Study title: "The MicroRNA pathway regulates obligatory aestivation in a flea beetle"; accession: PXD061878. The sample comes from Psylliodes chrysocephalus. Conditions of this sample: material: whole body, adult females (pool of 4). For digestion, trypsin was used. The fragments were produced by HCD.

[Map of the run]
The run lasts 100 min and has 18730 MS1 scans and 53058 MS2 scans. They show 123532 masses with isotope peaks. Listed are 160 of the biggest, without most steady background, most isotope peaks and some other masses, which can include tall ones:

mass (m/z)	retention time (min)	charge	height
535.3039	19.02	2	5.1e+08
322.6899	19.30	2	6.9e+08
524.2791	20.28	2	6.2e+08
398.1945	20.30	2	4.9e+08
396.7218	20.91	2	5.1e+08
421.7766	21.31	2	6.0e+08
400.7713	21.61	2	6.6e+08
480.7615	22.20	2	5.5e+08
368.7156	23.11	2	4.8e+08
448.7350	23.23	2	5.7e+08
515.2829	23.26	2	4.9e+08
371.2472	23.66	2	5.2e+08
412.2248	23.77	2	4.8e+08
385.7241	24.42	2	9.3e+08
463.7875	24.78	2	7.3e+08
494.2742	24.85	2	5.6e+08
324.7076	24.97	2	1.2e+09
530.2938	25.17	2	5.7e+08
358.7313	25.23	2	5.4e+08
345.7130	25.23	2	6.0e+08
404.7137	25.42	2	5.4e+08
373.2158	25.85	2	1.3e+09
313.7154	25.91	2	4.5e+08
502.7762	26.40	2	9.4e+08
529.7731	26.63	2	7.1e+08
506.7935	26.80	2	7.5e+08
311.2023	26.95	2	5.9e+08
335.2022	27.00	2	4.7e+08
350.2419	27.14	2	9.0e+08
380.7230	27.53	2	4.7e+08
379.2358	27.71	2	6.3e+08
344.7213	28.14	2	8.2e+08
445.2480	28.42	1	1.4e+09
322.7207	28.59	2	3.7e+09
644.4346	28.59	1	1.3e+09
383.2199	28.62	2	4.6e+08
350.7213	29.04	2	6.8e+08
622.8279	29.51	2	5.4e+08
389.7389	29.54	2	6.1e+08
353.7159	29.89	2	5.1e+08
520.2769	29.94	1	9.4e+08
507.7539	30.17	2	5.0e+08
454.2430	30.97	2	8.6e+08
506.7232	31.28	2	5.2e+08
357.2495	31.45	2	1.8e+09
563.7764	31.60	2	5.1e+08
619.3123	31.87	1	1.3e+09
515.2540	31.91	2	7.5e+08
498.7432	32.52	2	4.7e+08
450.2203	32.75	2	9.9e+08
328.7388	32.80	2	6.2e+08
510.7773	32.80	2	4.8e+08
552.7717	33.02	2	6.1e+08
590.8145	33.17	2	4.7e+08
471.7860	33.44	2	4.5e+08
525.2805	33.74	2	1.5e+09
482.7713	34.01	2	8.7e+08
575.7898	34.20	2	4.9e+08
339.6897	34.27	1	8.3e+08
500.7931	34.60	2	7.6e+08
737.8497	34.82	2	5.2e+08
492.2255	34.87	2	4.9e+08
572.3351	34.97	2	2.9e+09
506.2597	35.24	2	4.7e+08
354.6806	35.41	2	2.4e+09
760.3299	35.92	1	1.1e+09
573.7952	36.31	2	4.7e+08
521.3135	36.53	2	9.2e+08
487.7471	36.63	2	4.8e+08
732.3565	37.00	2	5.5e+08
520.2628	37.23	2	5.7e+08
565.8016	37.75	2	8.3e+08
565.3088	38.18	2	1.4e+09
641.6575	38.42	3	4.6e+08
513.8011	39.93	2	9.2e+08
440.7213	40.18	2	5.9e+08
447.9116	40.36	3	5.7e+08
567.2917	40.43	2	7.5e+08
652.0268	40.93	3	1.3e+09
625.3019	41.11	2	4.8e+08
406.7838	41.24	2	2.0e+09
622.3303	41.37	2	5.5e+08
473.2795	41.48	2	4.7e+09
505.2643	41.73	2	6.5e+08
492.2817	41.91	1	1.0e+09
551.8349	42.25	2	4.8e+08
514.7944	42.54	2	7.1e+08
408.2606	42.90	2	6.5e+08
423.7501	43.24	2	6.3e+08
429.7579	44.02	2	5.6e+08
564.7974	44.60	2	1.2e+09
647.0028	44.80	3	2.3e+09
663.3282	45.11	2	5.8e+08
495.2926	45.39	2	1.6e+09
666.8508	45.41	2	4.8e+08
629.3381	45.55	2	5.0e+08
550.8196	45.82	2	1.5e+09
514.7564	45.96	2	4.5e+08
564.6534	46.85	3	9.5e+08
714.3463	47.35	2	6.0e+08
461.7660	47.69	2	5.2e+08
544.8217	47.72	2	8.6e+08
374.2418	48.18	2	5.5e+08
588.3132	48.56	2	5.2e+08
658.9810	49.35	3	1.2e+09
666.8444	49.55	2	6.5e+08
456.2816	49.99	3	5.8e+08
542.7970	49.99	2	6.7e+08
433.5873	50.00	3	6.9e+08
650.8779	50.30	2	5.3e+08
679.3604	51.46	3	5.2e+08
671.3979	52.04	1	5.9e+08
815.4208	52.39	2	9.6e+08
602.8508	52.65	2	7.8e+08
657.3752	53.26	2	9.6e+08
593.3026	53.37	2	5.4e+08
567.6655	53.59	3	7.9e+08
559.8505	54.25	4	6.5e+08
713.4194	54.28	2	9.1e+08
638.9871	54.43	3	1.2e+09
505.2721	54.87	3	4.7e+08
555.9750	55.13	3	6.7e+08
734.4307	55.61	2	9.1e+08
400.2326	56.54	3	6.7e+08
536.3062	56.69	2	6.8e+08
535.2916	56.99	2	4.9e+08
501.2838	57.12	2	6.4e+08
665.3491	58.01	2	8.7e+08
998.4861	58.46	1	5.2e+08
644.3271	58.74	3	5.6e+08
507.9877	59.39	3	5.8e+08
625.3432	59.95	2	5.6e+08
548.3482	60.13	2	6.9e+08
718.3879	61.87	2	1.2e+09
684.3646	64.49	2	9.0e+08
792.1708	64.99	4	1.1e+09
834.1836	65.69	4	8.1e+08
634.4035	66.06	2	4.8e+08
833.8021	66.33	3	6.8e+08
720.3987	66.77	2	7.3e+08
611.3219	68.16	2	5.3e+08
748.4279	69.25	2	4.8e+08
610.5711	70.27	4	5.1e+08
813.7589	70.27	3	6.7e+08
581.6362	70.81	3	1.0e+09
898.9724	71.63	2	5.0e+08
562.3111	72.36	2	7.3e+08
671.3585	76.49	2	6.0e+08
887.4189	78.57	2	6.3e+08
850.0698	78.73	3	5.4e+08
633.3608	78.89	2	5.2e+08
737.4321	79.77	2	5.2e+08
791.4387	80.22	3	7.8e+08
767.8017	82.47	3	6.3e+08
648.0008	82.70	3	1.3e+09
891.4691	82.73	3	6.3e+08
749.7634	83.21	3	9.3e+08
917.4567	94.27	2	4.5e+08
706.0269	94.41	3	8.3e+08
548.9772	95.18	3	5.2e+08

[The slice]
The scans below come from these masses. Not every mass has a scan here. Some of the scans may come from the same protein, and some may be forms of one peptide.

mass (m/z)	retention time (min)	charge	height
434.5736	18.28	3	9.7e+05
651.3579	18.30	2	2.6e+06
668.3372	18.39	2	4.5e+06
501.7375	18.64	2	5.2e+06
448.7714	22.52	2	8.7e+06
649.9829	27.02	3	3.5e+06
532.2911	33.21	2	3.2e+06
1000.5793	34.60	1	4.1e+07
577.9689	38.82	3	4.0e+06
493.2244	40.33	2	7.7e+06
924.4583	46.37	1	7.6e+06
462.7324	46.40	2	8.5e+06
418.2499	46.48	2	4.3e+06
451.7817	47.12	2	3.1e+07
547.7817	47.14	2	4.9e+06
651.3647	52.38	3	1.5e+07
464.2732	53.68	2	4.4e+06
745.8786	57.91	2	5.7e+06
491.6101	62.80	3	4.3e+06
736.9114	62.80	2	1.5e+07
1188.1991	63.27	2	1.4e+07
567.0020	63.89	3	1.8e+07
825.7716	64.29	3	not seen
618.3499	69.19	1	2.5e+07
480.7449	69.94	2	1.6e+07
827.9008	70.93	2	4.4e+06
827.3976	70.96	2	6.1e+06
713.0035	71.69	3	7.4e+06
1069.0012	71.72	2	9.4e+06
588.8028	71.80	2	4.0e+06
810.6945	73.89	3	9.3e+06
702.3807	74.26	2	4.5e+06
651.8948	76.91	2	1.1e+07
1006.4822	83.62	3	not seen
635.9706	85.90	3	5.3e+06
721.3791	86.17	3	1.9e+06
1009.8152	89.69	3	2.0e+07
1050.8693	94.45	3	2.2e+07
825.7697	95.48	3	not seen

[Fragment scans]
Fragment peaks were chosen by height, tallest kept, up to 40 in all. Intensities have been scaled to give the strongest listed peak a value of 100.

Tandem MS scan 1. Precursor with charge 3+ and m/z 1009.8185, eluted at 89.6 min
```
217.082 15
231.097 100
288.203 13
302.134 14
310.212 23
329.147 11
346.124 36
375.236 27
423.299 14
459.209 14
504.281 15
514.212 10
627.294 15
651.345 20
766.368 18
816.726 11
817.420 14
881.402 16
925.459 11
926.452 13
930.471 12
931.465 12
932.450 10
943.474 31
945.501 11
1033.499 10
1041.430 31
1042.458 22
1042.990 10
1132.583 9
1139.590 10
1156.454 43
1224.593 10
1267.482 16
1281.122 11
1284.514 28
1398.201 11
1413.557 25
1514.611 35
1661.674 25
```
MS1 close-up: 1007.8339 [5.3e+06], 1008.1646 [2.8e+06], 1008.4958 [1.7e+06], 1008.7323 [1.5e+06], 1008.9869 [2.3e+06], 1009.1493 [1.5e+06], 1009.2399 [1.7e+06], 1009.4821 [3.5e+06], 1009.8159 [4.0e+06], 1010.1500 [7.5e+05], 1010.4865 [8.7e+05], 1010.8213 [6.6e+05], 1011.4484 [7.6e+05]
Interpretation: TDELSVANLPVLLFTEQDC[Carbamidomethyl]DDFETVR isolated at M+1
Estimated confidence: 0.99
Source protein: 27 kDa hemolymph protein (PSYICH_LOCUS15510, A0A9P0DDS2)
Fragment matches: 375.236 [y3], 504.281 [y4], 651.345 [y5], 766.368 [y6], 881.402 [y7], 1041.430 [y8], 1156.454 [y9], 1284.514 [y10], 1413.557 [y11], 1514.611 [y12], 1661.674 [y13], 217.082 [b2], 346.124 [b3], 459.209 [b4], 943.474 [b9], 1139.590 [b11], 1267.482 [y10-NH3], 627.294 [b6-H2O], 925.459 [b9-H2O], 926.452 [b9-NH3], 231.097 [int TE], 310.212 [int LPV], 423.299 [int LPVL]

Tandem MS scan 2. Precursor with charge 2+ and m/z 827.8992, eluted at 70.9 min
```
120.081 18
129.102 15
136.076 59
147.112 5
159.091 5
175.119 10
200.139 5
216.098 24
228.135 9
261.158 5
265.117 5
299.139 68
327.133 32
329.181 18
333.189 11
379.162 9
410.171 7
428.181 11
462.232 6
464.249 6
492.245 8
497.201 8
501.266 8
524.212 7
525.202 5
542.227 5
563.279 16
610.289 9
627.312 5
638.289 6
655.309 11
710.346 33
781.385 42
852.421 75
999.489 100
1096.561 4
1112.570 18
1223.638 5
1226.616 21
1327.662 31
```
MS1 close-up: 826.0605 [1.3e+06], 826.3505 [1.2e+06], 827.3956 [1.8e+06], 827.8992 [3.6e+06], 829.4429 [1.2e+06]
Interpretation: YYTNLFAAFTESAR isolated at M+1
Estimated confidence: 0.99
Source protein: W2 domain-containing protein (PSYICH_LOCUS12774, A0A9P0DA29)
Fragment matches: 175.119 [y1], 333.189 [y3], 462.232 [y4], 563.279 [y5], 710.346 [y6], 781.385 [y7], 852.421 [y8], 999.489 [y9], 1112.570 [y10], 1226.616 [y11], 1327.662 [y12], 327.133 [b2], 428.181 [b3], 542.227 [b4], 655.309 [b5], 410.171 [b3-H2O], 524.212 [b4-H2O], 525.202 [b4-NH3], 299.139 [a2], 627.312 [a5], 200.139 [int NL-CO], 216.098 [int TN], 228.135 [int NL], 261.158 [int LF], 265.117 [int YT], 329.181 [int TNL], 379.162 [int YTN], 492.245 [int YTNL], 120.081 [imm. F], 136.076 [imm. Y]

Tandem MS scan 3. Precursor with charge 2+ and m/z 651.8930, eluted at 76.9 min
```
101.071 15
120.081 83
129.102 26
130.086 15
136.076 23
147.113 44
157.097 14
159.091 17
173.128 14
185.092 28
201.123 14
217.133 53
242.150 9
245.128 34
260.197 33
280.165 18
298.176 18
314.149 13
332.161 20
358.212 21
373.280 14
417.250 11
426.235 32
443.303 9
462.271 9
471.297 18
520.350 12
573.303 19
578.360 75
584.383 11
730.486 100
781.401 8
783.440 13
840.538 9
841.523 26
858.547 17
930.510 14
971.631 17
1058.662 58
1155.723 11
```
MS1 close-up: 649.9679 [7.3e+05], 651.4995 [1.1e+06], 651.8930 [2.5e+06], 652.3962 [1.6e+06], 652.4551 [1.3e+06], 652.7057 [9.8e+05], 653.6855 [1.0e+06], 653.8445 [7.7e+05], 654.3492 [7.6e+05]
Interpretation: FPSLQPLFILK
Estimated confidence: 0.99
Source protein: Prolactin regulatory element-binding protein (PSYICH_LOCUS8699, A0A9P0CVP8)
Fragment matches: 147.113 [y1], 260.197 [y2], 373.280 [y3], 520.350 [y4], 730.486 [y6], 858.547 [y7], 971.631 [y8], 1058.662 [y9], 1155.723 [y10], 578.360 [y10++], 245.128 [b2], 332.161 [b3], 573.303 [b5], 783.440 [b7], 930.510 [b8], 129.102 [y1-H2O], 130.086 [y1-NH3], 841.523 [y7-NH3], 314.149 [b3-H2O], 217.133 [a2], 157.097 [int PS-CO], 173.128 [int SL-CO], 185.092 [int PS], 201.123 [int SL], 242.150 [int LQ], 280.165 [int PSL-H2O], 298.176 [int PSL], 358.212 [int PLF], 426.235 [int PSLQ], 471.297 [int PLFI], 584.383 [int PLFIL], 101.071 [imm. Q], 120.081 [imm. F]

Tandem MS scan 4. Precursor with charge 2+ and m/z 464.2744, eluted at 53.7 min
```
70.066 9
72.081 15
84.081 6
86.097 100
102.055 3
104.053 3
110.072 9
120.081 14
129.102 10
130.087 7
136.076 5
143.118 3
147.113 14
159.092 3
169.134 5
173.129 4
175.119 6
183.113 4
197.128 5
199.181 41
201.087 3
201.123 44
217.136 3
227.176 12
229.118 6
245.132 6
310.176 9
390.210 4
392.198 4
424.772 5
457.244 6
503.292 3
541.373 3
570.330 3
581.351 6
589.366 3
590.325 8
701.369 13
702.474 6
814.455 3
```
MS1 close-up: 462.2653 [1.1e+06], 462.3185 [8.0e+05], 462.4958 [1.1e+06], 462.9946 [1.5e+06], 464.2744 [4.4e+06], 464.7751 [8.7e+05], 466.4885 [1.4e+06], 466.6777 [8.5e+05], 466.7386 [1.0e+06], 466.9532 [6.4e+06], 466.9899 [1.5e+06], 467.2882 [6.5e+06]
Interpretation: IIMLFYK
Estimated confidence: 0.99
Source protein: W2 domain-containing protein (PSYICH_LOCUS12774, A0A9P0DA29)
Fragment matches: 147.113 [y1], 310.176 [y2], 457.244 [y3], 570.330 [y4], 701.369 [y5], 814.455 [y6], 227.176 [b2], 129.102 [y1-H2O], 130.087 [y1-NH3], 199.181 [a2], 217.136 [int IM-CO], 245.132 [int IM], 392.198 [int MLF], 84.081 [imm. K-NH3], 86.097 [imm. L/I], 104.053 [imm. M], 120.081 [imm. F], 136.076 [imm. Y]

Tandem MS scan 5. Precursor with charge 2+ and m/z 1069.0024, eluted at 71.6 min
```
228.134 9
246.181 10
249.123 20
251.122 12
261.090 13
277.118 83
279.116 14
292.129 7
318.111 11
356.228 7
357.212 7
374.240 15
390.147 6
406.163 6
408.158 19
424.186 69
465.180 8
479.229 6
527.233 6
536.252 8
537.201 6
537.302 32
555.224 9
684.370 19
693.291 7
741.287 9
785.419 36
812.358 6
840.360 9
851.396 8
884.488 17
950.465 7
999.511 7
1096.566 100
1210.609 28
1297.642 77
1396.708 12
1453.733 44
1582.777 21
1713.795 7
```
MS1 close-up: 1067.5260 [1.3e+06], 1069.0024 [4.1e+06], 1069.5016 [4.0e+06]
Interpretation: FEFMEGVSNPDVTFYQVK
Estimated confidence: 0.99
Source protein: Cellulase (PSYICH_LOCUS10502, A0A9P0GBJ5)
Fragment matches: 246.181 [y2], 374.240 [y3], 537.302 [y4], 684.370 [y5], 785.419 [y6], 884.488 [y7], 999.511 [y8], 1096.566 [y9], 1210.609 [y10], 1297.642 [y11], 1396.708 [y12], 1453.733 [y13], 1582.777 [y14], 277.118 [b2], 424.186 [b3], 555.224 [b4], 741.287 [b6], 840.360 [b7], 356.228 [y3-H2O], 357.212 [y3-NH3], 249.123 [a2], 527.233 [a4], 812.358 [a7], 228.134 [int QV], 251.122 [int FM-CO], 261.090 [int ME], 279.116 [int FM], 292.129 [int YQ], 318.111 [int MEG], 390.147 [int EFM-H2O], 408.158 [int EFM], 465.180 [int FMEG], 537.201 [int EFME]

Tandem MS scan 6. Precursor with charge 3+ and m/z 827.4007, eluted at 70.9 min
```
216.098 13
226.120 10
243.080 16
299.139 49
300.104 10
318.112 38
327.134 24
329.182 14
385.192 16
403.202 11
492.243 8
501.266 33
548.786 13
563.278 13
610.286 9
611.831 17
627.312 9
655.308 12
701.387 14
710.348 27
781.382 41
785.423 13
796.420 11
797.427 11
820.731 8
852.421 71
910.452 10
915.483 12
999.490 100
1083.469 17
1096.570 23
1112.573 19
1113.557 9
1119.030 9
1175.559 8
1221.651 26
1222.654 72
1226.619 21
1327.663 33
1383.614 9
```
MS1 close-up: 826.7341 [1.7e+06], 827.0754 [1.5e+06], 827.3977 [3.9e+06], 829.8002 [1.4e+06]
Interpretation: WRFEFMEGVSNPDVTFYQVK isolated at M+1
Estimated confidence: 0.60
Close rivals: other [0.40]
Source protein: Cellulase (PSYICH_LOCUS10502, A0A9P0GBJ5), if the peptide is right
Fragment matches: 785.423 [y6], 1096.570 [y9], 548.786 [y9++], 1083.469 [b8], 1383.614 [b11]

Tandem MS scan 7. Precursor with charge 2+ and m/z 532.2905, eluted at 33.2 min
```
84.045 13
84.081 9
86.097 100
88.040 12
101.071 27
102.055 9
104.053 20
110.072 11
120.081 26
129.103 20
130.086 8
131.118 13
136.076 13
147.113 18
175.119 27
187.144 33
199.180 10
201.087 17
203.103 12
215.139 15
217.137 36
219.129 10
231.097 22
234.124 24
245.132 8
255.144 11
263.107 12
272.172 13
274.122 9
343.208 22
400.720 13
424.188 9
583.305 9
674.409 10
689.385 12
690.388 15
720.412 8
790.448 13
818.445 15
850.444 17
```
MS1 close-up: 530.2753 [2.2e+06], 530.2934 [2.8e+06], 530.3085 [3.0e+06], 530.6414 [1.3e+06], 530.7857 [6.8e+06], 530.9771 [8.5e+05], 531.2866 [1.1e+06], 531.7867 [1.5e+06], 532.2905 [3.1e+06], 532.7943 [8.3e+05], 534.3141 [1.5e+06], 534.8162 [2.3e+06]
Interpretation: no confident match

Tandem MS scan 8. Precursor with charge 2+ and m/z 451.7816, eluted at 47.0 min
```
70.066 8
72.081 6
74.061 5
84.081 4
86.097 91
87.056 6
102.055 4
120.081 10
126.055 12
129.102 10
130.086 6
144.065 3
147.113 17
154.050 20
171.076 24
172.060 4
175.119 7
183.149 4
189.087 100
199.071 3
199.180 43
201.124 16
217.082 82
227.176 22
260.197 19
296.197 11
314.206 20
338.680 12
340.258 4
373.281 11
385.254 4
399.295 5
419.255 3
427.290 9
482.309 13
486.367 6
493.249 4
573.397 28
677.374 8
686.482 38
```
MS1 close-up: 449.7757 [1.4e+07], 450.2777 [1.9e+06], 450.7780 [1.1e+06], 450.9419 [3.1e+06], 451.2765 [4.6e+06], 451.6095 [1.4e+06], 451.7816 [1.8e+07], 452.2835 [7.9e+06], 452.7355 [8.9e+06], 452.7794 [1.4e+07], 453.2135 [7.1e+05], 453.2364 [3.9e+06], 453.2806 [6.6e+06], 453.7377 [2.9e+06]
Interpretation: SELSLLLK
Estimated confidence: 0.99
Source protein: W2 domain-containing protein (PSYICH_LOCUS12774, A0A9P0DA29)
Fragment matches: 147.113 [y1], 260.197 [y2], 373.281 [y3], 486.367 [y4], 573.397 [y5], 686.482 [y6], 217.082 [b2], 129.102 [y1-H2O], 130.086 [y1-NH3], 199.071 [b2-H2O], 189.087 [a2], 199.180 [int LL-CO], 201.124 [int LS], 227.176 [int LL], 296.197 [int LSL-H2O], 314.206 [int LSL], 340.258 [int LLL], 427.290 [int LSLL], 84.081 [imm. K-NH3], 86.097 [imm. L/I], 102.055 [imm. E]

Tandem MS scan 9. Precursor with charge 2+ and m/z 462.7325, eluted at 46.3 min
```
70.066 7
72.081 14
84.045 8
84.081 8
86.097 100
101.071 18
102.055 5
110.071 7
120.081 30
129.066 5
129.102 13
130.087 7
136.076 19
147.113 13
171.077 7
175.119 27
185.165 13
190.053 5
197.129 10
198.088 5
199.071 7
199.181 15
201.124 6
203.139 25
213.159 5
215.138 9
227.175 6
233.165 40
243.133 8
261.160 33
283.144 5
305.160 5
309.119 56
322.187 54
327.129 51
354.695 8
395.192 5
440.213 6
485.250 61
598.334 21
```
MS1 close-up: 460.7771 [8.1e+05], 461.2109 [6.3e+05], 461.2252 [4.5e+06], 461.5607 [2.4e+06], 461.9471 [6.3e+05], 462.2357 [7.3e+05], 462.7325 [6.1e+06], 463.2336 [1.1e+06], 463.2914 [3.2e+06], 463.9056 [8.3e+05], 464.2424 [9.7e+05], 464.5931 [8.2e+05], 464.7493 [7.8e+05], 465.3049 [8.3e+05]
Interpretation: [Gln->pyro-Glu]-QSQLYFR
Estimated confidence: 0.99
Source protein: W2 domain-containing protein (PSYICH_LOCUS12774, A0A9P0DA29)
Fragment matches: 175.119 [y1], 322.187 [y2], 485.250 [y3], 598.334 [y4], 199.071 [b2], 327.129 [b3], 440.213 [b4], 305.160 [y2-NH3], 309.119 [b3-H2O], 84.045 [a1], 171.077 [a2], 86.097 [imm. L/I], 101.071 [imm. Q], 120.081 [imm. F], 136.076 [imm. Y]

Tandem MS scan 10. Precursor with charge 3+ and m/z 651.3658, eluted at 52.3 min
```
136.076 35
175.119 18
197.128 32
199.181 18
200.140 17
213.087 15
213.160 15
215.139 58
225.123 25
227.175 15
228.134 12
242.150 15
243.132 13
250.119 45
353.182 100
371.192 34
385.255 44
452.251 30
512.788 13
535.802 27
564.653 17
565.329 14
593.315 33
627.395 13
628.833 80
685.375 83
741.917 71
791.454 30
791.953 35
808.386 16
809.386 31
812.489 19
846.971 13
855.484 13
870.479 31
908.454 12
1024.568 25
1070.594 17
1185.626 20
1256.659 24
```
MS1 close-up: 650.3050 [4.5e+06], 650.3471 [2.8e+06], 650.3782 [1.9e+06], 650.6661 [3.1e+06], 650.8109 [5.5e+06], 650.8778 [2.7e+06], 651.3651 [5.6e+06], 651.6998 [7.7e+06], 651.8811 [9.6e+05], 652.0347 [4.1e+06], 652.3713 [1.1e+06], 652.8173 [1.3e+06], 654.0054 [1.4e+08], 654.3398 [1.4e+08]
Interpretation: ELQVLLADSLNENKPLR
Estimated confidence: 0.99
Source protein: W2 domain-containing protein (PSYICH_LOCUS12774, A0A9P0DA29)
Fragment matches: 175.119 [y1], 385.255 [y3], 627.395 [y5], 870.479 [y7], 1070.594 [y9], 535.802 [y9++], 1185.626 [y10], 593.315 [y10++], 1256.659 [y11], 628.833 [y11++], 685.375 [y12++], 741.917 [y13++], 791.454 [y14++], 855.484 [y15++], 243.132 [b2], 371.192 [b3], 846.971 [y15-NH3++], 225.123 [b2-H2O], 353.182 [b3-H2O], 452.251 [b4-H2O], 565.329 [b5-H2O], 215.139 [a2], 199.181 [int LL-CO], 200.140 [int QV-CO], 213.160 [int VL], 227.175 [int LL], 228.134 [int QV], 242.150 [int LQ], 791.953 [y14++ 13C]

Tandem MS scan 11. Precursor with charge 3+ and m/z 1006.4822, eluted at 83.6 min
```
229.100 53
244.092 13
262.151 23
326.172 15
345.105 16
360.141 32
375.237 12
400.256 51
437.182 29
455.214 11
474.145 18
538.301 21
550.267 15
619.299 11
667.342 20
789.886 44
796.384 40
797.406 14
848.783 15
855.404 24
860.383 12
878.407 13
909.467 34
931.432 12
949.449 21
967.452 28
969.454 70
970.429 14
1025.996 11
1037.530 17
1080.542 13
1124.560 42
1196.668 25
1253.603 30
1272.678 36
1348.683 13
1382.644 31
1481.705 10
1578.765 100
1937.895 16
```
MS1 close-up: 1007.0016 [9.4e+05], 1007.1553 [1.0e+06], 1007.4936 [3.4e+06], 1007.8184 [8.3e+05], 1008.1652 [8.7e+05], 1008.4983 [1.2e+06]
Interpretation: SYWLSTSAAIPMMPVEESQIEEYISR
Estimated confidence: 0.99
Source protein: Collagen IV NC1 domain-containing protein (PSYICH_LOCUS8565, A0A9P0D0J9)
Fragment matches: 262.151 [y2], 375.237 [y3], 538.301 [y4], 667.342 [y5], 796.384 [y6], 909.467 [y7], 1037.530 [y8], 1124.560 [y9], 1253.603 [y10], 1382.644 [y11], 1481.705 [y12], 1578.765 [y13], 789.886 [y13++], 855.404 [y14++], 1937.895 [y16], 969.454 [y16++], 1025.996 [y17++], 437.182 [b3], 550.267 [b4], 967.452 [b9], 1080.542 [b10], 878.407 [b8-H2O], 949.449 [b9-H2O], 229.100 [int PM], 326.172 [int PVE], 360.141 [int PMM], 455.214 [int PVEE]

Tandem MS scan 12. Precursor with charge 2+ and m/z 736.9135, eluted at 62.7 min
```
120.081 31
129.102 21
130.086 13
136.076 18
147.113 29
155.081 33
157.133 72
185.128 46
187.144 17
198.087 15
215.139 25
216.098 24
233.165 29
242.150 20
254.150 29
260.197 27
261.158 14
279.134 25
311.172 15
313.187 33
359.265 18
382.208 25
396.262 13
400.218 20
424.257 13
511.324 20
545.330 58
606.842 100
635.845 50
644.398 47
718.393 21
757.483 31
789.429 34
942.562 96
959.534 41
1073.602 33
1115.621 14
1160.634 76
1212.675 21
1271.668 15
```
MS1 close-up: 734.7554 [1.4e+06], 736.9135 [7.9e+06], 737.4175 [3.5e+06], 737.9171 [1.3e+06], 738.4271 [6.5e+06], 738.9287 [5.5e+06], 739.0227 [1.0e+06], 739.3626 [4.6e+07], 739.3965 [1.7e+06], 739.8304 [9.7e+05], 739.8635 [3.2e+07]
Interpretation: ALQSMGQIVGEVLK
Estimated confidence: 0.99
Source protein: AAA+ ATPase domain-containing protein (PSYICH_LOCUS13174, A0A9P0GLE8)
Fragment matches: 147.113 [y1], 260.197 [y2], 359.265 [y3], 545.330 [y5], 644.398 [y6], 757.483 [y7], 942.562 [y9], 1073.602 [y10], 1160.634 [y11], 185.128 [b2], 313.187 [b3], 400.218 [b4], 129.102 [y1-H2O], 130.086 [y1-NH3], 1271.668 [y12-NH3], 635.845 [y12-H2O++], 382.208 [b4-H2O], 157.133 [a2], 198.087 [int QS-H2O], 216.098 [int QS], 242.150 [int LQ]

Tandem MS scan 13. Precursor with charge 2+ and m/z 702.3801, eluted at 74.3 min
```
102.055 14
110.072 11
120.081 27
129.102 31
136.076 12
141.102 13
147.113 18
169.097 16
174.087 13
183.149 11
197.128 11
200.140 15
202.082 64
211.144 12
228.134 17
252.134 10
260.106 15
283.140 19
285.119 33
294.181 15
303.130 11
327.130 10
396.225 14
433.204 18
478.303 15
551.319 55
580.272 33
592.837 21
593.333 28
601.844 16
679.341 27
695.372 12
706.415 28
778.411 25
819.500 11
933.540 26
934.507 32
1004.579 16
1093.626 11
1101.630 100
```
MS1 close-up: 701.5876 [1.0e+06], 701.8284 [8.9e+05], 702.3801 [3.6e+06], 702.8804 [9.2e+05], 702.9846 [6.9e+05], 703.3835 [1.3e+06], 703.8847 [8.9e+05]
Interpretation: NSTPANIIDALFK
Estimated confidence: 0.99
Source protein: 27 kDa hemolymph protein (PSYICH_LOCUS15510, A0A9P0DDS2)
Fragment matches: 147.113 [y1], 294.181 [y2], 478.303 [y4], 593.333 [y5], 706.415 [y6], 819.500 [y7], 933.540 [y8], 1004.579 [y9], 1101.630 [y10], 551.319 [y10++], 601.844 [y11++], 202.082 [b2], 303.130 [b3], 129.102 [y1-H2O], 592.837 [y11-H2O++], 285.119 [b3-H2O], 174.087 [a2], 141.102 [int PA-CO], 169.097 [int PA], 200.140 [int NI-CO], 228.134 [int NI], 283.140 [int PAN], 396.225 [int PANI], 120.081 [imm. F]

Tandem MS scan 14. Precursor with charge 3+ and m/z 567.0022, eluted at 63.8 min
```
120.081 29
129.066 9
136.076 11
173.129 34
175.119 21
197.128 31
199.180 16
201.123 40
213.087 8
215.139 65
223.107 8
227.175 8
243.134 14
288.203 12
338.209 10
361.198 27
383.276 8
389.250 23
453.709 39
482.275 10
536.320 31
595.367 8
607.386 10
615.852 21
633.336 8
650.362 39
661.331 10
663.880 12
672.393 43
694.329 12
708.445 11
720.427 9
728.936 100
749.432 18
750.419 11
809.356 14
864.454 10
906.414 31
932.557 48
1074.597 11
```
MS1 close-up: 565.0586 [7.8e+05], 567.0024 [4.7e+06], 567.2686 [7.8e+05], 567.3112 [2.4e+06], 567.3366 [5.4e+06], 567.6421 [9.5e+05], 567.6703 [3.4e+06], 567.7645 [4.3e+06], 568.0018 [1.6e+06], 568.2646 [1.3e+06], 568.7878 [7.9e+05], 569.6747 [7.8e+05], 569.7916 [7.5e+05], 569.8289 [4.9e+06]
Interpretation: EILLRPIDVNFTIR
Estimated confidence: 0.99
Source protein: 5'-nucleotidase domain-containing protein 1 (PSYICH_LOCUS6336, A0A9P0CUX8)
Fragment matches: 175.119 [y1], 288.203 [y2], 389.250 [y3], 536.320 [y4], 650.362 [y5], 749.432 [y6], 864.454 [y7], 1074.597 [y9], 615.852 [y10++], 672.393 [y11++], 728.936 [y12++], 243.134 [b2], 633.336 [y5-NH3], 663.880 [y11-NH3++], 720.427 [y12-NH3++], 338.209 [b3-H2O], 932.557 [b8-H2O], 215.139 [a2], 199.180 [int IL-CO], 227.175 [int IL], 383.276 [int LLR], 482.275 [int RPID], 120.081 [imm. F]

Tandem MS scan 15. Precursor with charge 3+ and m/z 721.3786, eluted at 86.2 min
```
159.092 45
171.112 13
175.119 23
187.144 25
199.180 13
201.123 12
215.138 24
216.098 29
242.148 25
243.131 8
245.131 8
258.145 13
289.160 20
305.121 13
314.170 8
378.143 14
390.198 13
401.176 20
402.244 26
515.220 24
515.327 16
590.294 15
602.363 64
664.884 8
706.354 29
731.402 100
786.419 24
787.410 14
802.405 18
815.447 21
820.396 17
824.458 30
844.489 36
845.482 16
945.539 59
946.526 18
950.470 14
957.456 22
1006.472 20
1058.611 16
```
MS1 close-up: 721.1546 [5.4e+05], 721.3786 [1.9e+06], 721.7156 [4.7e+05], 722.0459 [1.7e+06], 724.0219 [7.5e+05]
Interpretation: NTNANPPTFFLTLESILNR
Estimated confidence: 0.99
Source protein: Mannosyl-oligosaccharide glucosidase (PSYICH_LOCUS13000, A0A9P0GJ14)
Fragment matches: 175.119 [y1], 289.160 [y2], 402.244 [y3], 515.327 [y4], 602.363 [y5], 731.402 [y6], 844.489 [y7], 945.539 [y8], 1058.611 [y9], 824.458 [y14++], 216.098 [b2], 401.176 [b4], 515.220 [b5], 957.456 [b9], 815.447 [y14-H2O++], 187.144 [int LT-CO], 201.123 [int SI], 215.138 [int LT], 590.294 [int PPTFF]

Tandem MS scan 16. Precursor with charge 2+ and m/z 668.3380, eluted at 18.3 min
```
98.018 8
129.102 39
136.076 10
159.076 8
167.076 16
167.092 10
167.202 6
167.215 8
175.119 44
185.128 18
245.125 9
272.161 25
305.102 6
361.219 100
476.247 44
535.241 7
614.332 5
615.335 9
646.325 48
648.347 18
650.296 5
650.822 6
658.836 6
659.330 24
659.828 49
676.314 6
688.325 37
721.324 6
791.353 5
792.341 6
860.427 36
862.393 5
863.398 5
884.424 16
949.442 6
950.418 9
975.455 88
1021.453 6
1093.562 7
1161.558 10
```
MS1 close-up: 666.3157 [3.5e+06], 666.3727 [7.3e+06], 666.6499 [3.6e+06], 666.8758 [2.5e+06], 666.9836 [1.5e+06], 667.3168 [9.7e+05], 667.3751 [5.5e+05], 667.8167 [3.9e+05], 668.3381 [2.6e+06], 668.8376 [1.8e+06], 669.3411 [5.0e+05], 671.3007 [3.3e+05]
Interpretation: TGLYGRPDDVSR
Estimated confidence: 0.99
Source protein: Collagen IV NC1 domain-containing protein (PSYICH_LOCUS8565, A0A9P0D0J9)
Fragment matches: 175.119 [y1], 361.219 [y3], 476.247 [y4], 688.325 [y6], 159.076 [b2], 272.161 [b3], 648.347 [b6], 860.427 [b8], 975.455 [b9], 1161.558 [b11], 245.125 [y2-NH3], 884.424 [y8-NH3], 659.330 [precursor-H2O++], 659.828 [precursor-NH3++], 136.076 [imm. Y]

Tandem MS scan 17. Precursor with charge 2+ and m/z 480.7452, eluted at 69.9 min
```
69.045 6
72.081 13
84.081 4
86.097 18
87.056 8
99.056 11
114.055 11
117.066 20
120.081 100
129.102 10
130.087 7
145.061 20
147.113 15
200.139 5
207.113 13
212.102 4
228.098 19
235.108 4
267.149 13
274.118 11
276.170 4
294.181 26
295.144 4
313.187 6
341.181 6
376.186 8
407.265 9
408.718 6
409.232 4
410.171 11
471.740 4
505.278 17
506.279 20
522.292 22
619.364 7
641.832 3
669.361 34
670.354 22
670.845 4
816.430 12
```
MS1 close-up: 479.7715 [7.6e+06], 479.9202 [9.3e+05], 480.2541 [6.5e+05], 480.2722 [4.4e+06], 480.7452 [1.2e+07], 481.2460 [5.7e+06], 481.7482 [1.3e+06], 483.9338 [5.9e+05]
Interpretation: GSFFDIFK
Estimated confidence: 0.99
Source protein: Major facilitator superfamily (MFS) profile domain-containing protein (PSYICH_LOCUS12612, A0A9P0GIY1)
Fragment matches: 147.113 [y1], 294.181 [y2], 407.265 [y3], 522.292 [y4], 669.361 [y5], 816.430 [y6], 408.718 [y6++], 145.061 [b2], 129.102 [y1-H2O], 130.087 [y1-NH3], 276.170 [y2-H2O], 274.118 [b3-H2O], 117.066 [a2], 471.740 [precursor-H2O++], 207.113 [int SF-CO], 235.108 [int SF], 267.149 [int FF-CO], 295.144 [int FF], 376.186 [int FDI], 410.171 [int FFD], 84.081 [imm. K-NH3], 86.097 [imm. L/I], 120.081 [imm. F]

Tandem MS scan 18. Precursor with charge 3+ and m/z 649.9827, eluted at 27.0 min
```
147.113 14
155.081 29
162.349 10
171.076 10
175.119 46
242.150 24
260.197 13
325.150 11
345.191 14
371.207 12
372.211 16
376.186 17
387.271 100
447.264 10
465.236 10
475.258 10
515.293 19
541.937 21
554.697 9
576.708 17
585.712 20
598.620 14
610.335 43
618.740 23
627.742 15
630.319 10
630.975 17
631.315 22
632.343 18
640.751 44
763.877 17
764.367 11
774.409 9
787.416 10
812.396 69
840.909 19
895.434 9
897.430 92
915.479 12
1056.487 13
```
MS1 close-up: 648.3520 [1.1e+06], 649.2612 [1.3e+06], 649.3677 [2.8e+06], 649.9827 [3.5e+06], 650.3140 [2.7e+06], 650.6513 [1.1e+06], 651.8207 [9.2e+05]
Interpretation: GPP[Oxidation]GPP[Oxidation]GYQGLAGHDGLP[Oxidation]GR
Estimated confidence: 0.40
Close rivals: other [0.60]
Source protein: Collagen IV NC1 domain-containing protein (PSYICH_LOCUS8565, A0A9P0D0J9), if the peptide is right
Fragment matches: 175.119 [y1], 345.191 [y3], 515.293 [y5], 630.319 [y6], 895.434 [y9], 763.877 [y15++], 812.396 [y16++], 840.909 [y17++], 897.430 [y18++], 598.620 [y18+++], 630.975 [y19+++], 155.081 [b2], 325.150 [b4], 242.150 [int GLA], 631.315 [y19+++ 13C]

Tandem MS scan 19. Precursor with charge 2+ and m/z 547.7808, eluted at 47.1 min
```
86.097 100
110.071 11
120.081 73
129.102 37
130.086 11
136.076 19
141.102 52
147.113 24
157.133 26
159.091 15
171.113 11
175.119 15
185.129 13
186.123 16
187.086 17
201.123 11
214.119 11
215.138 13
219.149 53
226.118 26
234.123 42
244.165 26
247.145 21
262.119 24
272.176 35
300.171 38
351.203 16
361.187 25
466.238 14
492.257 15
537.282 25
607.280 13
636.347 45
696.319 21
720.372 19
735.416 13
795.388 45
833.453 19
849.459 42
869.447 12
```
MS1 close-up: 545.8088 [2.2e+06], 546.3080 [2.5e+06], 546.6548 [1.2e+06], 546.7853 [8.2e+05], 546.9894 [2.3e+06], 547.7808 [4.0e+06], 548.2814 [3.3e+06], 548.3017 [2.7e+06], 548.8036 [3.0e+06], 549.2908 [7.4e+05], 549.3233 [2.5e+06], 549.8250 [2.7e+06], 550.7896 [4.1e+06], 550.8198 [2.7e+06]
Interpretation: LWVTEDFGK
Estimated confidence: 0.99
Source protein: Sortilin-related receptor (PSYICH_LOCUS3696, A0A9P0CM53)
Fragment matches: 147.113 [y1], 351.203 [y3], 696.319 [y6], 795.388 [y7], 300.171 [b2], 129.102 [y1-H2O], 130.086 [y1-NH3], 186.123 [y2-H2O], 272.176 [a2], 86.097 [imm. L/I], 120.081 [imm. F], 159.091 [imm. W]
Probable co-eluting peptide: FVNVVASFGR, charge 2, m/z 548.30; its peaks: 175.119 [y1], 247.145 [b2], 361.187 [b3], 466.238 [y4], 636.347 [y6], 735.416 [y7], 849.459 [y8]

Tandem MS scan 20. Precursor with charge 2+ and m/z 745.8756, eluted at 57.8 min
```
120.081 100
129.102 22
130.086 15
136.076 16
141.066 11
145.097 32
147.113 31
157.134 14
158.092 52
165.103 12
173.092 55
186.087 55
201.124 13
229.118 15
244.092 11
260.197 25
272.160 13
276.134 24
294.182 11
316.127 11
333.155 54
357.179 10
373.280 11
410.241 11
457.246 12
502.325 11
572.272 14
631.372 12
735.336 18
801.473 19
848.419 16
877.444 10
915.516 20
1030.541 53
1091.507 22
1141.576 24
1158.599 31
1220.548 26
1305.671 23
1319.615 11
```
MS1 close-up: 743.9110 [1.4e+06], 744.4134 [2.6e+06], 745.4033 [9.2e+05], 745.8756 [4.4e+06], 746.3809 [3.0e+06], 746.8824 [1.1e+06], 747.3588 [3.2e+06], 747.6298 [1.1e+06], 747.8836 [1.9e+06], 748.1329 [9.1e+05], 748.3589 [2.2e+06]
Interpretation: NAFQDNGLEEILK
Estimated confidence: 0.99
Source protein: W2 domain-containing protein (PSYICH_LOCUS12774, A0A9P0DA29)
Fragment matches: 147.113 [y1], 260.197 [y2], 373.280 [y3], 502.325 [y4], 631.372 [y5], 801.473 [y7], 915.516 [y8], 1030.541 [y9], 1158.599 [y10], 1305.671 [y11], 186.087 [b2], 333.155 [b3], 129.102 [y1-H2O], 130.086 [y1-NH3], 1141.576 [y10-NH3], 316.127 [b3-NH3], 158.092 [a2], 244.092 [int QD], 276.134 [int FQ], 120.081 [imm. F]
Probable co-eluting peptide: TAVENELYDYFK, charge 2, m/z 746.35; its peaks: 173.092 [b2], 272.160 [b3], 294.182 [y2], 457.246 [y3], 572.272 [y4], 735.336 [y5], 848.419 [y6], 1091.507 [y8], 1220.548 [y9], 1319.615 [y10]

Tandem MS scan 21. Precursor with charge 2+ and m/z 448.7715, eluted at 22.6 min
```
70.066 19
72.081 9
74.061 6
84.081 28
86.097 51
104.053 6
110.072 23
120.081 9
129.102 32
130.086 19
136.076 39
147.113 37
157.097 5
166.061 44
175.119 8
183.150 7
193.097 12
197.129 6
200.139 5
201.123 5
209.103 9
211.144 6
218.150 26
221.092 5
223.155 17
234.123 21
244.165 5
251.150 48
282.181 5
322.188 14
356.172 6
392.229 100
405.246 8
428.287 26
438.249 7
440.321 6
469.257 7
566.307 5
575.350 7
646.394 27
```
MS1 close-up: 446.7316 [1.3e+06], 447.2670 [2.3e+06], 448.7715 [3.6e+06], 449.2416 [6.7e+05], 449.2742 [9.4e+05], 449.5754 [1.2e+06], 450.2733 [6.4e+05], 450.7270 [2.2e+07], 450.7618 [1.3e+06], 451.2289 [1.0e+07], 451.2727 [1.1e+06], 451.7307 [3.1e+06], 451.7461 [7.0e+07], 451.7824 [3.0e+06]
Interpretation: IHAFPIAK
Estimated confidence: 0.99
Source protein: AAA+ ATPase domain-containing protein (PSYICH_LOCUS13174, A0A9P0GLE8)
Fragment matches: 147.113 [y1], 218.150 [y2], 428.287 [y4], 575.350 [y5], 646.394 [y6], 392.229 [y7++], 251.150 [b2], 322.188 [b3], 469.257 [b4], 566.307 [b5], 129.102 [y1-H2O], 130.086 [y1-NH3], 200.139 [y2-H2O], 201.123 [y2-NH3], 223.155 [a2], 183.150 [int PI-CO], 209.103 [int HA], 211.144 [int PI], 282.181 [int PIA], 356.172 [int HAF], 70.066 [imm. P], 84.081 [imm. K-NH3], 86.097 [imm. L/I], 110.072 [imm. H], 120.081 [imm. F]

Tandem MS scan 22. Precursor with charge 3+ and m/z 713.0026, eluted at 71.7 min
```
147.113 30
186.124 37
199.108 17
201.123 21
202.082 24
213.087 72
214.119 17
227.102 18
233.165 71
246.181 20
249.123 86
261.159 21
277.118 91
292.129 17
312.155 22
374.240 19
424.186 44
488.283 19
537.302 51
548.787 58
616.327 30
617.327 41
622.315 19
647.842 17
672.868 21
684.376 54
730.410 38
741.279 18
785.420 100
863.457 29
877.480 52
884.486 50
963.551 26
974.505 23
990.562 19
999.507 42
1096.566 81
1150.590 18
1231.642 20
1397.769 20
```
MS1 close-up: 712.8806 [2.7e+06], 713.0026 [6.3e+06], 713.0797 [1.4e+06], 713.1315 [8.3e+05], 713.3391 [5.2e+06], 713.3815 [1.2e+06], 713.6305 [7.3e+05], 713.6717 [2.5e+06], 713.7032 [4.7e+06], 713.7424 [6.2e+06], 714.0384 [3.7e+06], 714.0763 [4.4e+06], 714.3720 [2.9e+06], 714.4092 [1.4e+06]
Same neutral mass as scan 5, at another charge and at about the same time. Recurring here: scan 5's y2, y3, y4, y5, y6, y7, y8 and y9.
Interpretation: FEFMEGVSNPDVTFYQVK
Estimated confidence: 0.99
Source protein: Cellulase (PSYICH_LOCUS10502, A0A9P0GBJ5)
Fragment matches: 147.113 [y1], 246.181 [y2], 374.240 [y3], 537.302 [y4], 684.376 [y5], 785.420 [y6], 884.486 [y7], 999.507 [y8], 1096.566 [y9], 548.787 [y9++], 277.118 [b2], 424.186 [b3], 249.123 [a2], 201.123 [int VT], 202.082 [int SN], 213.087 [int PD], 292.129 [int YQ], 312.155 [int PDV]

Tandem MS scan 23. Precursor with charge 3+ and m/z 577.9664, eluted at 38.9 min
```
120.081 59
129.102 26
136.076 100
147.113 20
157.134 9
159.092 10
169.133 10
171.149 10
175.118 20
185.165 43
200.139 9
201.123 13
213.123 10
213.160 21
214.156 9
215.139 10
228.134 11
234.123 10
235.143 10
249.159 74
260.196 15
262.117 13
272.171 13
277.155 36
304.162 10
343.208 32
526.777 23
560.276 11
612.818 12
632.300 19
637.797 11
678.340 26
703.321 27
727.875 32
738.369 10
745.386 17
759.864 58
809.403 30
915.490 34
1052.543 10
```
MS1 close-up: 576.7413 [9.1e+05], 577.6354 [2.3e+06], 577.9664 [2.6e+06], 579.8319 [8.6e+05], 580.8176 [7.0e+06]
Interpretation: IYVMATHGLLSSDAPR isolated at M+1
Estimated confidence: 0.99
Source protein: Ribose-phosphate pyrophosphokinase N-terminal domain-containing protein (PSYICH_LOCUS2055, A0A9P0G341)
Fragment matches: 175.118 [y1], 272.171 [y2], 343.208 [y3], 632.300 [y6], 745.386 [y7], 915.490 [y9], 1052.543 [y10], 526.777 [y10++], 612.818 [y12++], 678.340 [y13++], 727.875 [y14++], 809.403 [y15++], 277.155 [b2], 249.159 [a2], 201.123 [int LS], 136.076 [imm. Y]

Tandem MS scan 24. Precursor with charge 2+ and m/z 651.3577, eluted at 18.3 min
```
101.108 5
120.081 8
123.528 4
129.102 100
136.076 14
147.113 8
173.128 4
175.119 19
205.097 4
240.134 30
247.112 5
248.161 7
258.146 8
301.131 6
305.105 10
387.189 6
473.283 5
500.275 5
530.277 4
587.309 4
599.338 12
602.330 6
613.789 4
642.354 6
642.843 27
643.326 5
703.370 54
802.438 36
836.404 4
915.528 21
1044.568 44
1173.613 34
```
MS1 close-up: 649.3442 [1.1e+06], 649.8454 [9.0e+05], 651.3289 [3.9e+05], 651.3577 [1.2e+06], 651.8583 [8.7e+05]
Interpretation: KEELVTEQAVR
Estimated confidence: 0.99
Source protein: W2 domain-containing protein (PSYICH_LOCUS12774, A0A9P0DA29)
Fragment matches: 175.119 [y1], 473.283 [y4], 602.330 [y5], 703.370 [y6], 802.438 [y7], 915.528 [y8], 1044.568 [y9], 1173.613 [y10], 587.309 [y10++], 258.146 [b2], 387.189 [b3], 500.275 [b4], 599.338 [b5], 240.134 [b2-H2O], 101.108 [a1], 642.354 [precursor-H2O++], 642.843 [precursor-NH3++]

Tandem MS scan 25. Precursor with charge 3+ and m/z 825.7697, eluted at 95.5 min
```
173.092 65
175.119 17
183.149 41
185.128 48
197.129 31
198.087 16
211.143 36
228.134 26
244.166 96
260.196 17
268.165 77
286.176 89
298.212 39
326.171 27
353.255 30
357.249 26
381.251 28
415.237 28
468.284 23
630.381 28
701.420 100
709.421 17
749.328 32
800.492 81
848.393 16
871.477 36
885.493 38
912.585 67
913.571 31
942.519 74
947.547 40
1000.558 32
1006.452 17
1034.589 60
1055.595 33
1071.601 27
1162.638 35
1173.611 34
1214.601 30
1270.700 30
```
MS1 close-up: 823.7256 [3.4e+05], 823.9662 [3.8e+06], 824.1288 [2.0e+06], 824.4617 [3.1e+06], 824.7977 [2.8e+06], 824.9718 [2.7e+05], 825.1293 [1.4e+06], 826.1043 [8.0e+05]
Interpretation: IAIMVDDLIDDVQSFVAAAEVLK
Estimated confidence: 0.90
Source protein: Ribose-phosphate pyrophosphokinase N-terminal domain-containing protein (PSYICH_LOCUS2055, A0A9P0G341)
Fragment matches: 260.196 [y2], 630.381 [y6], 701.420 [y7], 800.492 [y8], 947.547 [y9], 1034.589 [y10], 1162.638 [y11], 185.128 [b2], 298.212 [b3], 1214.601 [b11], 415.237 [int AIMV]

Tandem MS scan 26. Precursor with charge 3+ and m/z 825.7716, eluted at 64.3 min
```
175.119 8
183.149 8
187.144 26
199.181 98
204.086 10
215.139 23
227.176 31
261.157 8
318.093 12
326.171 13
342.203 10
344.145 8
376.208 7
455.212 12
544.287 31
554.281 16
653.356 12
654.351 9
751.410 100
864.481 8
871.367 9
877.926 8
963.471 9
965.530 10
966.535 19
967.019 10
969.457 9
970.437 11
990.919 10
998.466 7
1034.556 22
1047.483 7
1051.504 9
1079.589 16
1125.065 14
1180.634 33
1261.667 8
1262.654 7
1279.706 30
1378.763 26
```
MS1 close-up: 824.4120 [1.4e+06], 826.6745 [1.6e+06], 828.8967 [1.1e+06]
Interpretation: LIDDSPIDEVVVTNTIPHELQK
Estimated confidence: 0.99
Source protein: Ribose-phosphate pyrophosphokinase N-terminal domain-containing protein (PSYICH_LOCUS2055, A0A9P0G341)
Fragment matches: 654.351 [y5], 751.410 [y6], 376.208 [y6++], 864.481 [y7], 965.530 [y8], 1079.589 [y9], 1180.634 [y10], 1279.706 [y11], 1378.763 [y12], 966.535 [y17++], 1125.065 [y20++], 227.176 [b2], 342.203 [b3], 998.466 [b9], 1261.667 [y11-H2O], 1262.654 [y11-NH3], 199.181 [a2], 187.144 [int TI-CO], 215.139 [int TI], 318.093 [int DDS], 326.171 [int PID], 344.145 [int IDD], 455.212 [int PIDE], 554.281 [int PIDEV]

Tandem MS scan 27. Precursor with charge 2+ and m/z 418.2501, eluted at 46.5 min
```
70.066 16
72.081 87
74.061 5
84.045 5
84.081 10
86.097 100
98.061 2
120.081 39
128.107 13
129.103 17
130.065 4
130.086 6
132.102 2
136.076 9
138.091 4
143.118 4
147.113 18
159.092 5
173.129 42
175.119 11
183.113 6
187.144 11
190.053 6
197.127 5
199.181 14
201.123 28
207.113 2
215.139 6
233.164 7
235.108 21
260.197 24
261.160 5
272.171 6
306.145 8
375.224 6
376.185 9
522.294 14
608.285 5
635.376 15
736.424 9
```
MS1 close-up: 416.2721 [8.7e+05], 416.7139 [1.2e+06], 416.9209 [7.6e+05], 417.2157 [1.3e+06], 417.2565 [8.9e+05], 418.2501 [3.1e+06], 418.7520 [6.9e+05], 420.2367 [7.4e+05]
Interpretation: VTIFDLK
Estimated confidence: 0.99
Source protein: Small-subunit processome Utp12 domain-containing protein (PSYICH_LOCUS9016, A0A9P0CYP3)
Fragment matches: 147.113 [y1], 260.197 [y2], 375.224 [y3], 522.294 [y4], 635.376 [y5], 736.424 [y6], 201.123 [b2], 129.103 [y1-H2O], 130.086 [y1-NH3], 183.113 [b2-H2O], 173.129 [a2], 187.144 [int TI-CO], 197.127 [int TI-H2O], 215.139 [int TI], 233.164 [int IF-CO], 261.160 [int IF], 376.185 [int IFD], 72.081 [imm. V], 74.061 [imm. T], 84.081 [imm. K-NH3], 86.097 [imm. L/I], 120.081 [imm. F]

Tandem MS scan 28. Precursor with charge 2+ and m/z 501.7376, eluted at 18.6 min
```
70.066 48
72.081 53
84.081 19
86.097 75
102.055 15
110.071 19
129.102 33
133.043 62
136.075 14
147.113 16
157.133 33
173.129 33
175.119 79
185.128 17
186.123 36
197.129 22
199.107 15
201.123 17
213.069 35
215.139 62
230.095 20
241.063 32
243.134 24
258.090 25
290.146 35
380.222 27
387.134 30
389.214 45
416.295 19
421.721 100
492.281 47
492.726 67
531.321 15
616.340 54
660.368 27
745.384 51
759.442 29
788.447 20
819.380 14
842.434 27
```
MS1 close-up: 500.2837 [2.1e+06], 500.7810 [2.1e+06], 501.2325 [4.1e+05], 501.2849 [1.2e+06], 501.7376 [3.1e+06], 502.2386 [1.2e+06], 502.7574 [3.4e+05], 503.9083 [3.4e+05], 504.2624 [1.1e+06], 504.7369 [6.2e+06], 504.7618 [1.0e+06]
Interpretation: C[Carbamidomethyl]PENLVDR
Estimated confidence: 0.99
Source protein: Collagen IV NC1 domain-containing protein (PSYICH_LOCUS8565, A0A9P0D0J9)
Fragment matches: 175.119 [y1], 290.146 [y2], 389.214 [y3], 616.340 [y5], 745.384 [y6], 842.434 [y7], 421.721 [y7++], 258.090 [b2], 387.134 [b3], 133.043 [a1], 230.095 [a2], 492.726 [precursor-H2O++], 70.066 [imm. P], 72.081 [imm. V], 86.097 [imm. L/I], 102.055 [imm. E]

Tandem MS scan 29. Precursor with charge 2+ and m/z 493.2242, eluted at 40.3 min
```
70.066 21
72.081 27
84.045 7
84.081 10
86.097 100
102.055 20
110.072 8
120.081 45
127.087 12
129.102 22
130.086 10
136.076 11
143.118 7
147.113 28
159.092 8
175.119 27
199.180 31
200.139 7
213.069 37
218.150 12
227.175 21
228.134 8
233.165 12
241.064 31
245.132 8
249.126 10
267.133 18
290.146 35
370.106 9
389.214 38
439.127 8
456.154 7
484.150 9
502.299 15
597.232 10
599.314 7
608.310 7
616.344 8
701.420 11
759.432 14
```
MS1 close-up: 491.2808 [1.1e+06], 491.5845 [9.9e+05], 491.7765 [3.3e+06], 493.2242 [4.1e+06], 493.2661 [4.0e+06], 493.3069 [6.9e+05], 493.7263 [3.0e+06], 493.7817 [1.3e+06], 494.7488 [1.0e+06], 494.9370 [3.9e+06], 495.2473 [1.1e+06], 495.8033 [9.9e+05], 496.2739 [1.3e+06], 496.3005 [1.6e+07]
Relative to scan 28, this peptide measures about 17.03 Da lighter. The peaks in common include scan 28's y1, y2, y3 and y5. Moved by the same mass: that scan's b2 to 241.064, b3 to 370.106.
Interpretation: C[Pyro-carbamidomethyl]PENLVDR
Estimated confidence: 0.75
Close rivals: other [0.25]
Source protein: Collagen IV NC1 domain-containing protein (PSYICH_LOCUS8565, A0A9P0D0J9), if the peptide is right
Fragment matches: 175.119 [y1], 290.146 [y2], 389.214 [y3], 502.299 [y4], 616.344 [y5], 241.064 [b2], 370.106 [b3], 484.150 [b4], 597.232 [b5], 599.314 [y5-NH3], 213.069 [a2], 456.154 [a4], 200.139 [int NL-CO], 228.134 [int NL], 70.066 [imm. P], 72.081 [imm. V], 84.045 [imm. E-H2O], 86.097 [imm. L/I], 102.055 [imm. E]

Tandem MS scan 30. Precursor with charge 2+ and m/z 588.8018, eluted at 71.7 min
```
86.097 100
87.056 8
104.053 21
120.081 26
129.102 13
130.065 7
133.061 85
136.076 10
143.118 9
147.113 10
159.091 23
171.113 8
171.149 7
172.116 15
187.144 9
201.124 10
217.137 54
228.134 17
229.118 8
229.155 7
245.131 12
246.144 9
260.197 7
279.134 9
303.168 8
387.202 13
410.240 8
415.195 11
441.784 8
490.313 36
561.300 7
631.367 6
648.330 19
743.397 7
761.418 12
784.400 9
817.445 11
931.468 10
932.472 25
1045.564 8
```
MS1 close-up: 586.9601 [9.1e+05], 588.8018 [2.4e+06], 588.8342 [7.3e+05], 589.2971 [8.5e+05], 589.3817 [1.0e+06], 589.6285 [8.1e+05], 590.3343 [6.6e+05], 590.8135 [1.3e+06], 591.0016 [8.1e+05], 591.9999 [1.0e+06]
Interpretation: MLDWLEELK
Estimated confidence: 0.99
Source protein: 5'-nucleotidase domain-containing protein 1 (PSYICH_LOCUS6336, A0A9P0CUX8)
Fragment matches: 147.113 [y1], 260.197 [y2], 631.367 [y5], 817.445 [y6], 932.472 [y7], 1045.564 [y8], 245.131 [b2], 129.102 [y1-H2O], 217.137 [a2], 201.124 [int LD-CO], 229.118 [int LD], 415.195 [int LDW], 86.097 [imm. L/I], 104.053 [imm. M], 159.091 [imm. W]

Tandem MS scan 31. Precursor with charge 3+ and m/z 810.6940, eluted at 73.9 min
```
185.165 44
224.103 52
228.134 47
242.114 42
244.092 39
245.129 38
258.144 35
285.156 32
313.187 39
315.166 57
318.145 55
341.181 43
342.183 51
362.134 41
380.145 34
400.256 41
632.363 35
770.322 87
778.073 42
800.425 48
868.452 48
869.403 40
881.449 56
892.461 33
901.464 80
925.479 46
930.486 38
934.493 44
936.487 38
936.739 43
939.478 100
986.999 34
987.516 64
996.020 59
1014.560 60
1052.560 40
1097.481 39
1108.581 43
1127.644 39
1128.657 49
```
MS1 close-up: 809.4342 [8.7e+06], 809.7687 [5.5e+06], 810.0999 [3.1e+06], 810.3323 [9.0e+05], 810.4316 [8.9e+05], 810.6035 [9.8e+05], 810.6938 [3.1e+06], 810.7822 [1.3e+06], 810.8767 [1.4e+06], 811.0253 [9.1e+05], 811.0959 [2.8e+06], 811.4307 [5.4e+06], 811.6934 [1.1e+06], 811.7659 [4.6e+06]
Interpretation: FSTMPFVFC[Carbamidomethyl]DVNNVC[Carbamidomethyl]NYASR isolated at M+2
Estimated confidence: 0.60
Close rivals: other [0.40]
Source protein: Collagen IV NC1 domain-containing protein (PSYICH_LOCUS8565, A0A9P0D0J9), if the peptide is right
Fragment matches: 770.322 [y6], 869.403 [y7], 1097.481 [y9], 245.129 [y2-NH3], 318.145 [b3-H2O]

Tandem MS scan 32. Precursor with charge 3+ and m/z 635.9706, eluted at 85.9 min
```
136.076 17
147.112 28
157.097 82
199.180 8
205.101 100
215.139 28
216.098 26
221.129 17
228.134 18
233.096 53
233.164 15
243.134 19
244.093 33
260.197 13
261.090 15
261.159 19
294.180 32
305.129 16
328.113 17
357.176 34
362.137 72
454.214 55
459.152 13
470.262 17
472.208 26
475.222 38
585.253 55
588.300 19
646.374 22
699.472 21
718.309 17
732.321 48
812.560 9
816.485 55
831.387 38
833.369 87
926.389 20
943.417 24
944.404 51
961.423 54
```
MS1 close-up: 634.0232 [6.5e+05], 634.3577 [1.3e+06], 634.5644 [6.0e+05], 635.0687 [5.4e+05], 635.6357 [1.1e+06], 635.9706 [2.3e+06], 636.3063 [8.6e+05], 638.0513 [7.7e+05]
Interpretation: TMEILNELQTFMC[Carbamidomethyl]FK isolated at M+1
Estimated confidence: 0.99
Source protein: 27 kDa hemolymph protein (PSYICH_LOCUS15510, A0A9P0DDS2)
Fragment matches: 147.112 [y1], 294.180 [y2], 454.214 [y3], 585.253 [y4], 732.321 [y5], 833.369 [y6], 961.423 [y7], 233.096 [b2], 362.137 [b3], 475.222 [b4], 588.300 [b5], 831.387 [b7], 943.417 [y7-H2O], 944.404 [y7-NH3], 472.208 [y7-H2O++], 205.101 [a2], 215.139 [int EI-CO], 216.098 [int NE-CO], 228.134 [int LN], 243.134 [int EI], 244.093 [int NE], 261.090 [int ME], 357.176 [int LNE], 470.262 [int EILN]

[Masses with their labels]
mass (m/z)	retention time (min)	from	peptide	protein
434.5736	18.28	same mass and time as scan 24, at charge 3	KEELVTEQAVR	W2 domain-containing protein (A0A9P0DA29)
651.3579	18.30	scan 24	KEELVTEQAVR	W2 domain-containing protein (A0A9P0DA29)
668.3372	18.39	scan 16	TGLYGRPDDVSR	Collagen IV NC1 domain-containing protein (A0A9P0D0J9)
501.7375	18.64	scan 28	C[Carbamidomethyl]PENLVDR	Collagen IV NC1 domain-containing protein (A0A9P0D0J9)
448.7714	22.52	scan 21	IHAFPIAK	AAA+ ATPase domain-containing protein (A0A9P0GLE8)
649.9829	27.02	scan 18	GPP[Oxidation]GPP[Oxidation]GYQGLAGHDGLP[Oxidation]GR (only a guess)	Collagen IV NC1 domain-containing protein (A0A9P0D0J9), if the peptide is right
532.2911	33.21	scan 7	not assigned	-
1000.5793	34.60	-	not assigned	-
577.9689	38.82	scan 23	IYVMATHGLLSSDAPR isolated at M+1	Ribose-phosphate pyrophosphokinase N-terminal domain-containing protein (A0A9P0G341)
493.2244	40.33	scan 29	C[Pyro-carbamidomethyl]PENLVDR (uncertain)	Collagen IV NC1 domain-containing protein (A0A9P0D0J9), if the peptide is right
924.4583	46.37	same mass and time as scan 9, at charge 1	[Gln->pyro-Glu]-QSQLYFR	W2 domain-containing protein (A0A9P0DA29)
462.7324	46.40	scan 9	[Gln->pyro-Glu]-QSQLYFR	W2 domain-containing protein (A0A9P0DA29)
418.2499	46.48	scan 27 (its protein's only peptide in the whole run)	VTIFDLK	Small-subunit processome Utp12 domain-containing protein (A0A9P0CYP3) (rests on one peptide)
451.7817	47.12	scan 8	SELSLLLK	W2 domain-containing protein (A0A9P0DA29)
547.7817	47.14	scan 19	LWVTEDFGK	Sortilin-related receptor (A0A9P0CM53)
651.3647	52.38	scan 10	ELQVLLADSLNENKPLR	W2 domain-containing protein (A0A9P0DA29)
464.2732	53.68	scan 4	IIMLFYK	W2 domain-containing protein (A0A9P0DA29)
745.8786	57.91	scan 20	NAFQDNGLEEILK	W2 domain-containing protein (A0A9P0DA29)
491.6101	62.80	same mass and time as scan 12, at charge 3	ALQSMGQIVGEVLK	AAA+ ATPase domain-containing protein (A0A9P0GLE8)
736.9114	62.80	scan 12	ALQSMGQIVGEVLK	AAA+ ATPase domain-containing protein (A0A9P0GLE8)
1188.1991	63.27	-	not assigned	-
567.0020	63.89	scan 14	EILLRPIDVNFTIR	5'-nucleotidase domain-containing protein 1 (A0A9P0CUX8)
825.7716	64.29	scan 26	LIDDSPIDEVVVTNTIPHELQK	Ribose-phosphate pyrophosphokinase N-terminal domain-containing protein (A0A9P0G341)
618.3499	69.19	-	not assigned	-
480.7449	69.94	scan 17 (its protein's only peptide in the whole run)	GSFFDIFK	Major facilitator superfamily (MFS) profile domain-containing protein (A0A9P0GIY1) (rests on one peptide)
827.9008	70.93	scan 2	YYTNLFAAFTESAR isolated at M+1	W2 domain-containing protein (A0A9P0DA29)
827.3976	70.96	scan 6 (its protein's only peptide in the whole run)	WRFEFMEGVSNPDVTFYQVK isolated at M+1 (uncertain)	Cellulase (A0A9P0GBJ5), if the peptide is right (rests on one peptide)
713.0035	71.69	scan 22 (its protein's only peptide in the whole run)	FEFMEGVSNPDVTFYQVK	Cellulase (A0A9P0GBJ5) (rests on one peptide)
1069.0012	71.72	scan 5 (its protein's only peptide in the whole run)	FEFMEGVSNPDVTFYQVK	Cellulase (A0A9P0GBJ5) (rests on one peptide)
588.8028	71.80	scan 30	MLDWLEELK	5'-nucleotidase domain-containing protein 1 (A0A9P0CUX8)
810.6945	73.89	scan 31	FSTMPFVFC[Carbamidomethyl]DVNNVC[Carbamidomethyl]NYASR isolated at M+2 (uncertain)	Collagen IV NC1 domain-containing protein (A0A9P0D0J9), if the peptide is right
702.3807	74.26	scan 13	NSTPANIIDALFK	27 kDa hemolymph protein (A0A9P0DDS2)
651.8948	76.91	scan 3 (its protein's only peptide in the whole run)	FPSLQPLFILK	Prolactin regulatory element-binding protein (A0A9P0CVP8) (rests on one peptide)
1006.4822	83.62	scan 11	SYWLSTSAAIPMMPVEESQIEEYISR	Collagen IV NC1 domain-containing protein (A0A9P0D0J9)
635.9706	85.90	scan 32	TMEILNELQTFMC[Carbamidomethyl]FK isolated at M+1	27 kDa hemolymph protein (A0A9P0DDS2)
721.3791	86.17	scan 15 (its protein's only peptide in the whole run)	NTNANPPTFFLTLESILNR	Mannosyl-oligosaccharide glucosidase (A0A9P0GJ14) (rests on one peptide)
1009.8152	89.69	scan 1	TDELSVANLPVLLFTEQDC[Carbamidomethyl]DDFETVR isolated at M+1	27 kDa hemolymph protein (A0A9P0DDS2)
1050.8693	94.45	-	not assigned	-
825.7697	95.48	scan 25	IAIMVDDLIDDVQSFVAAAEVLK	Ribose-phosphate pyrophosphokinase N-terminal domain-containing protein (A0A9P0G341)

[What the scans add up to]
- Scans 1, 13 and 32: 3 peptides of 27 kDa hemolymph protein (PSYICH_LOCUS15510, A0A9P0DDS2). These scans cover residues 155-169, 208-233 and 245-257 of its 296 residues.
- Scans 2, 4, 8, 9, 10, 20 and 24: 7 peptides of W2 domain-containing protein (PSYICH_LOCUS12774, A0A9P0DA29). These scans cover residues 228-247, 260-276, 313-323, 327-348 and 366-372 of its 422 residues.
- Scans 11, 16 and 28: 3 peptides of Collagen IV NC1 domain-containing protein (PSYICH_LOCUS8565, A0A9P0D0J9). These scans cover residues 33-44, 1039-1046 and 1920-1945 of its 2068 residues. Scans 18, 29 and 31 may belong here too.
- Scans 12 and 21: 2 peptides of AAA+ ATPase domain-containing protein (PSYICH_LOCUS13174, A0A9P0GLE8). These scans cover residues 52-65 and 318-325 of its 392 residues.
- Scans 14 and 30: 2 peptides of 5'-nucleotidase domain-containing protein 1 (PSYICH_LOCUS6336, A0A9P0CUX8). These scans cover residues 49-62 and 201-209 of its 405 residues.
- Scans 23, 25 and 26: 3 peptides of Ribose-phosphate pyrophosphokinase N-terminal domain-containing protein (PSYICH_LOCUS2055, A0A9P0G341). These scans cover residues 250-272 and 279-316 of its 355 residues.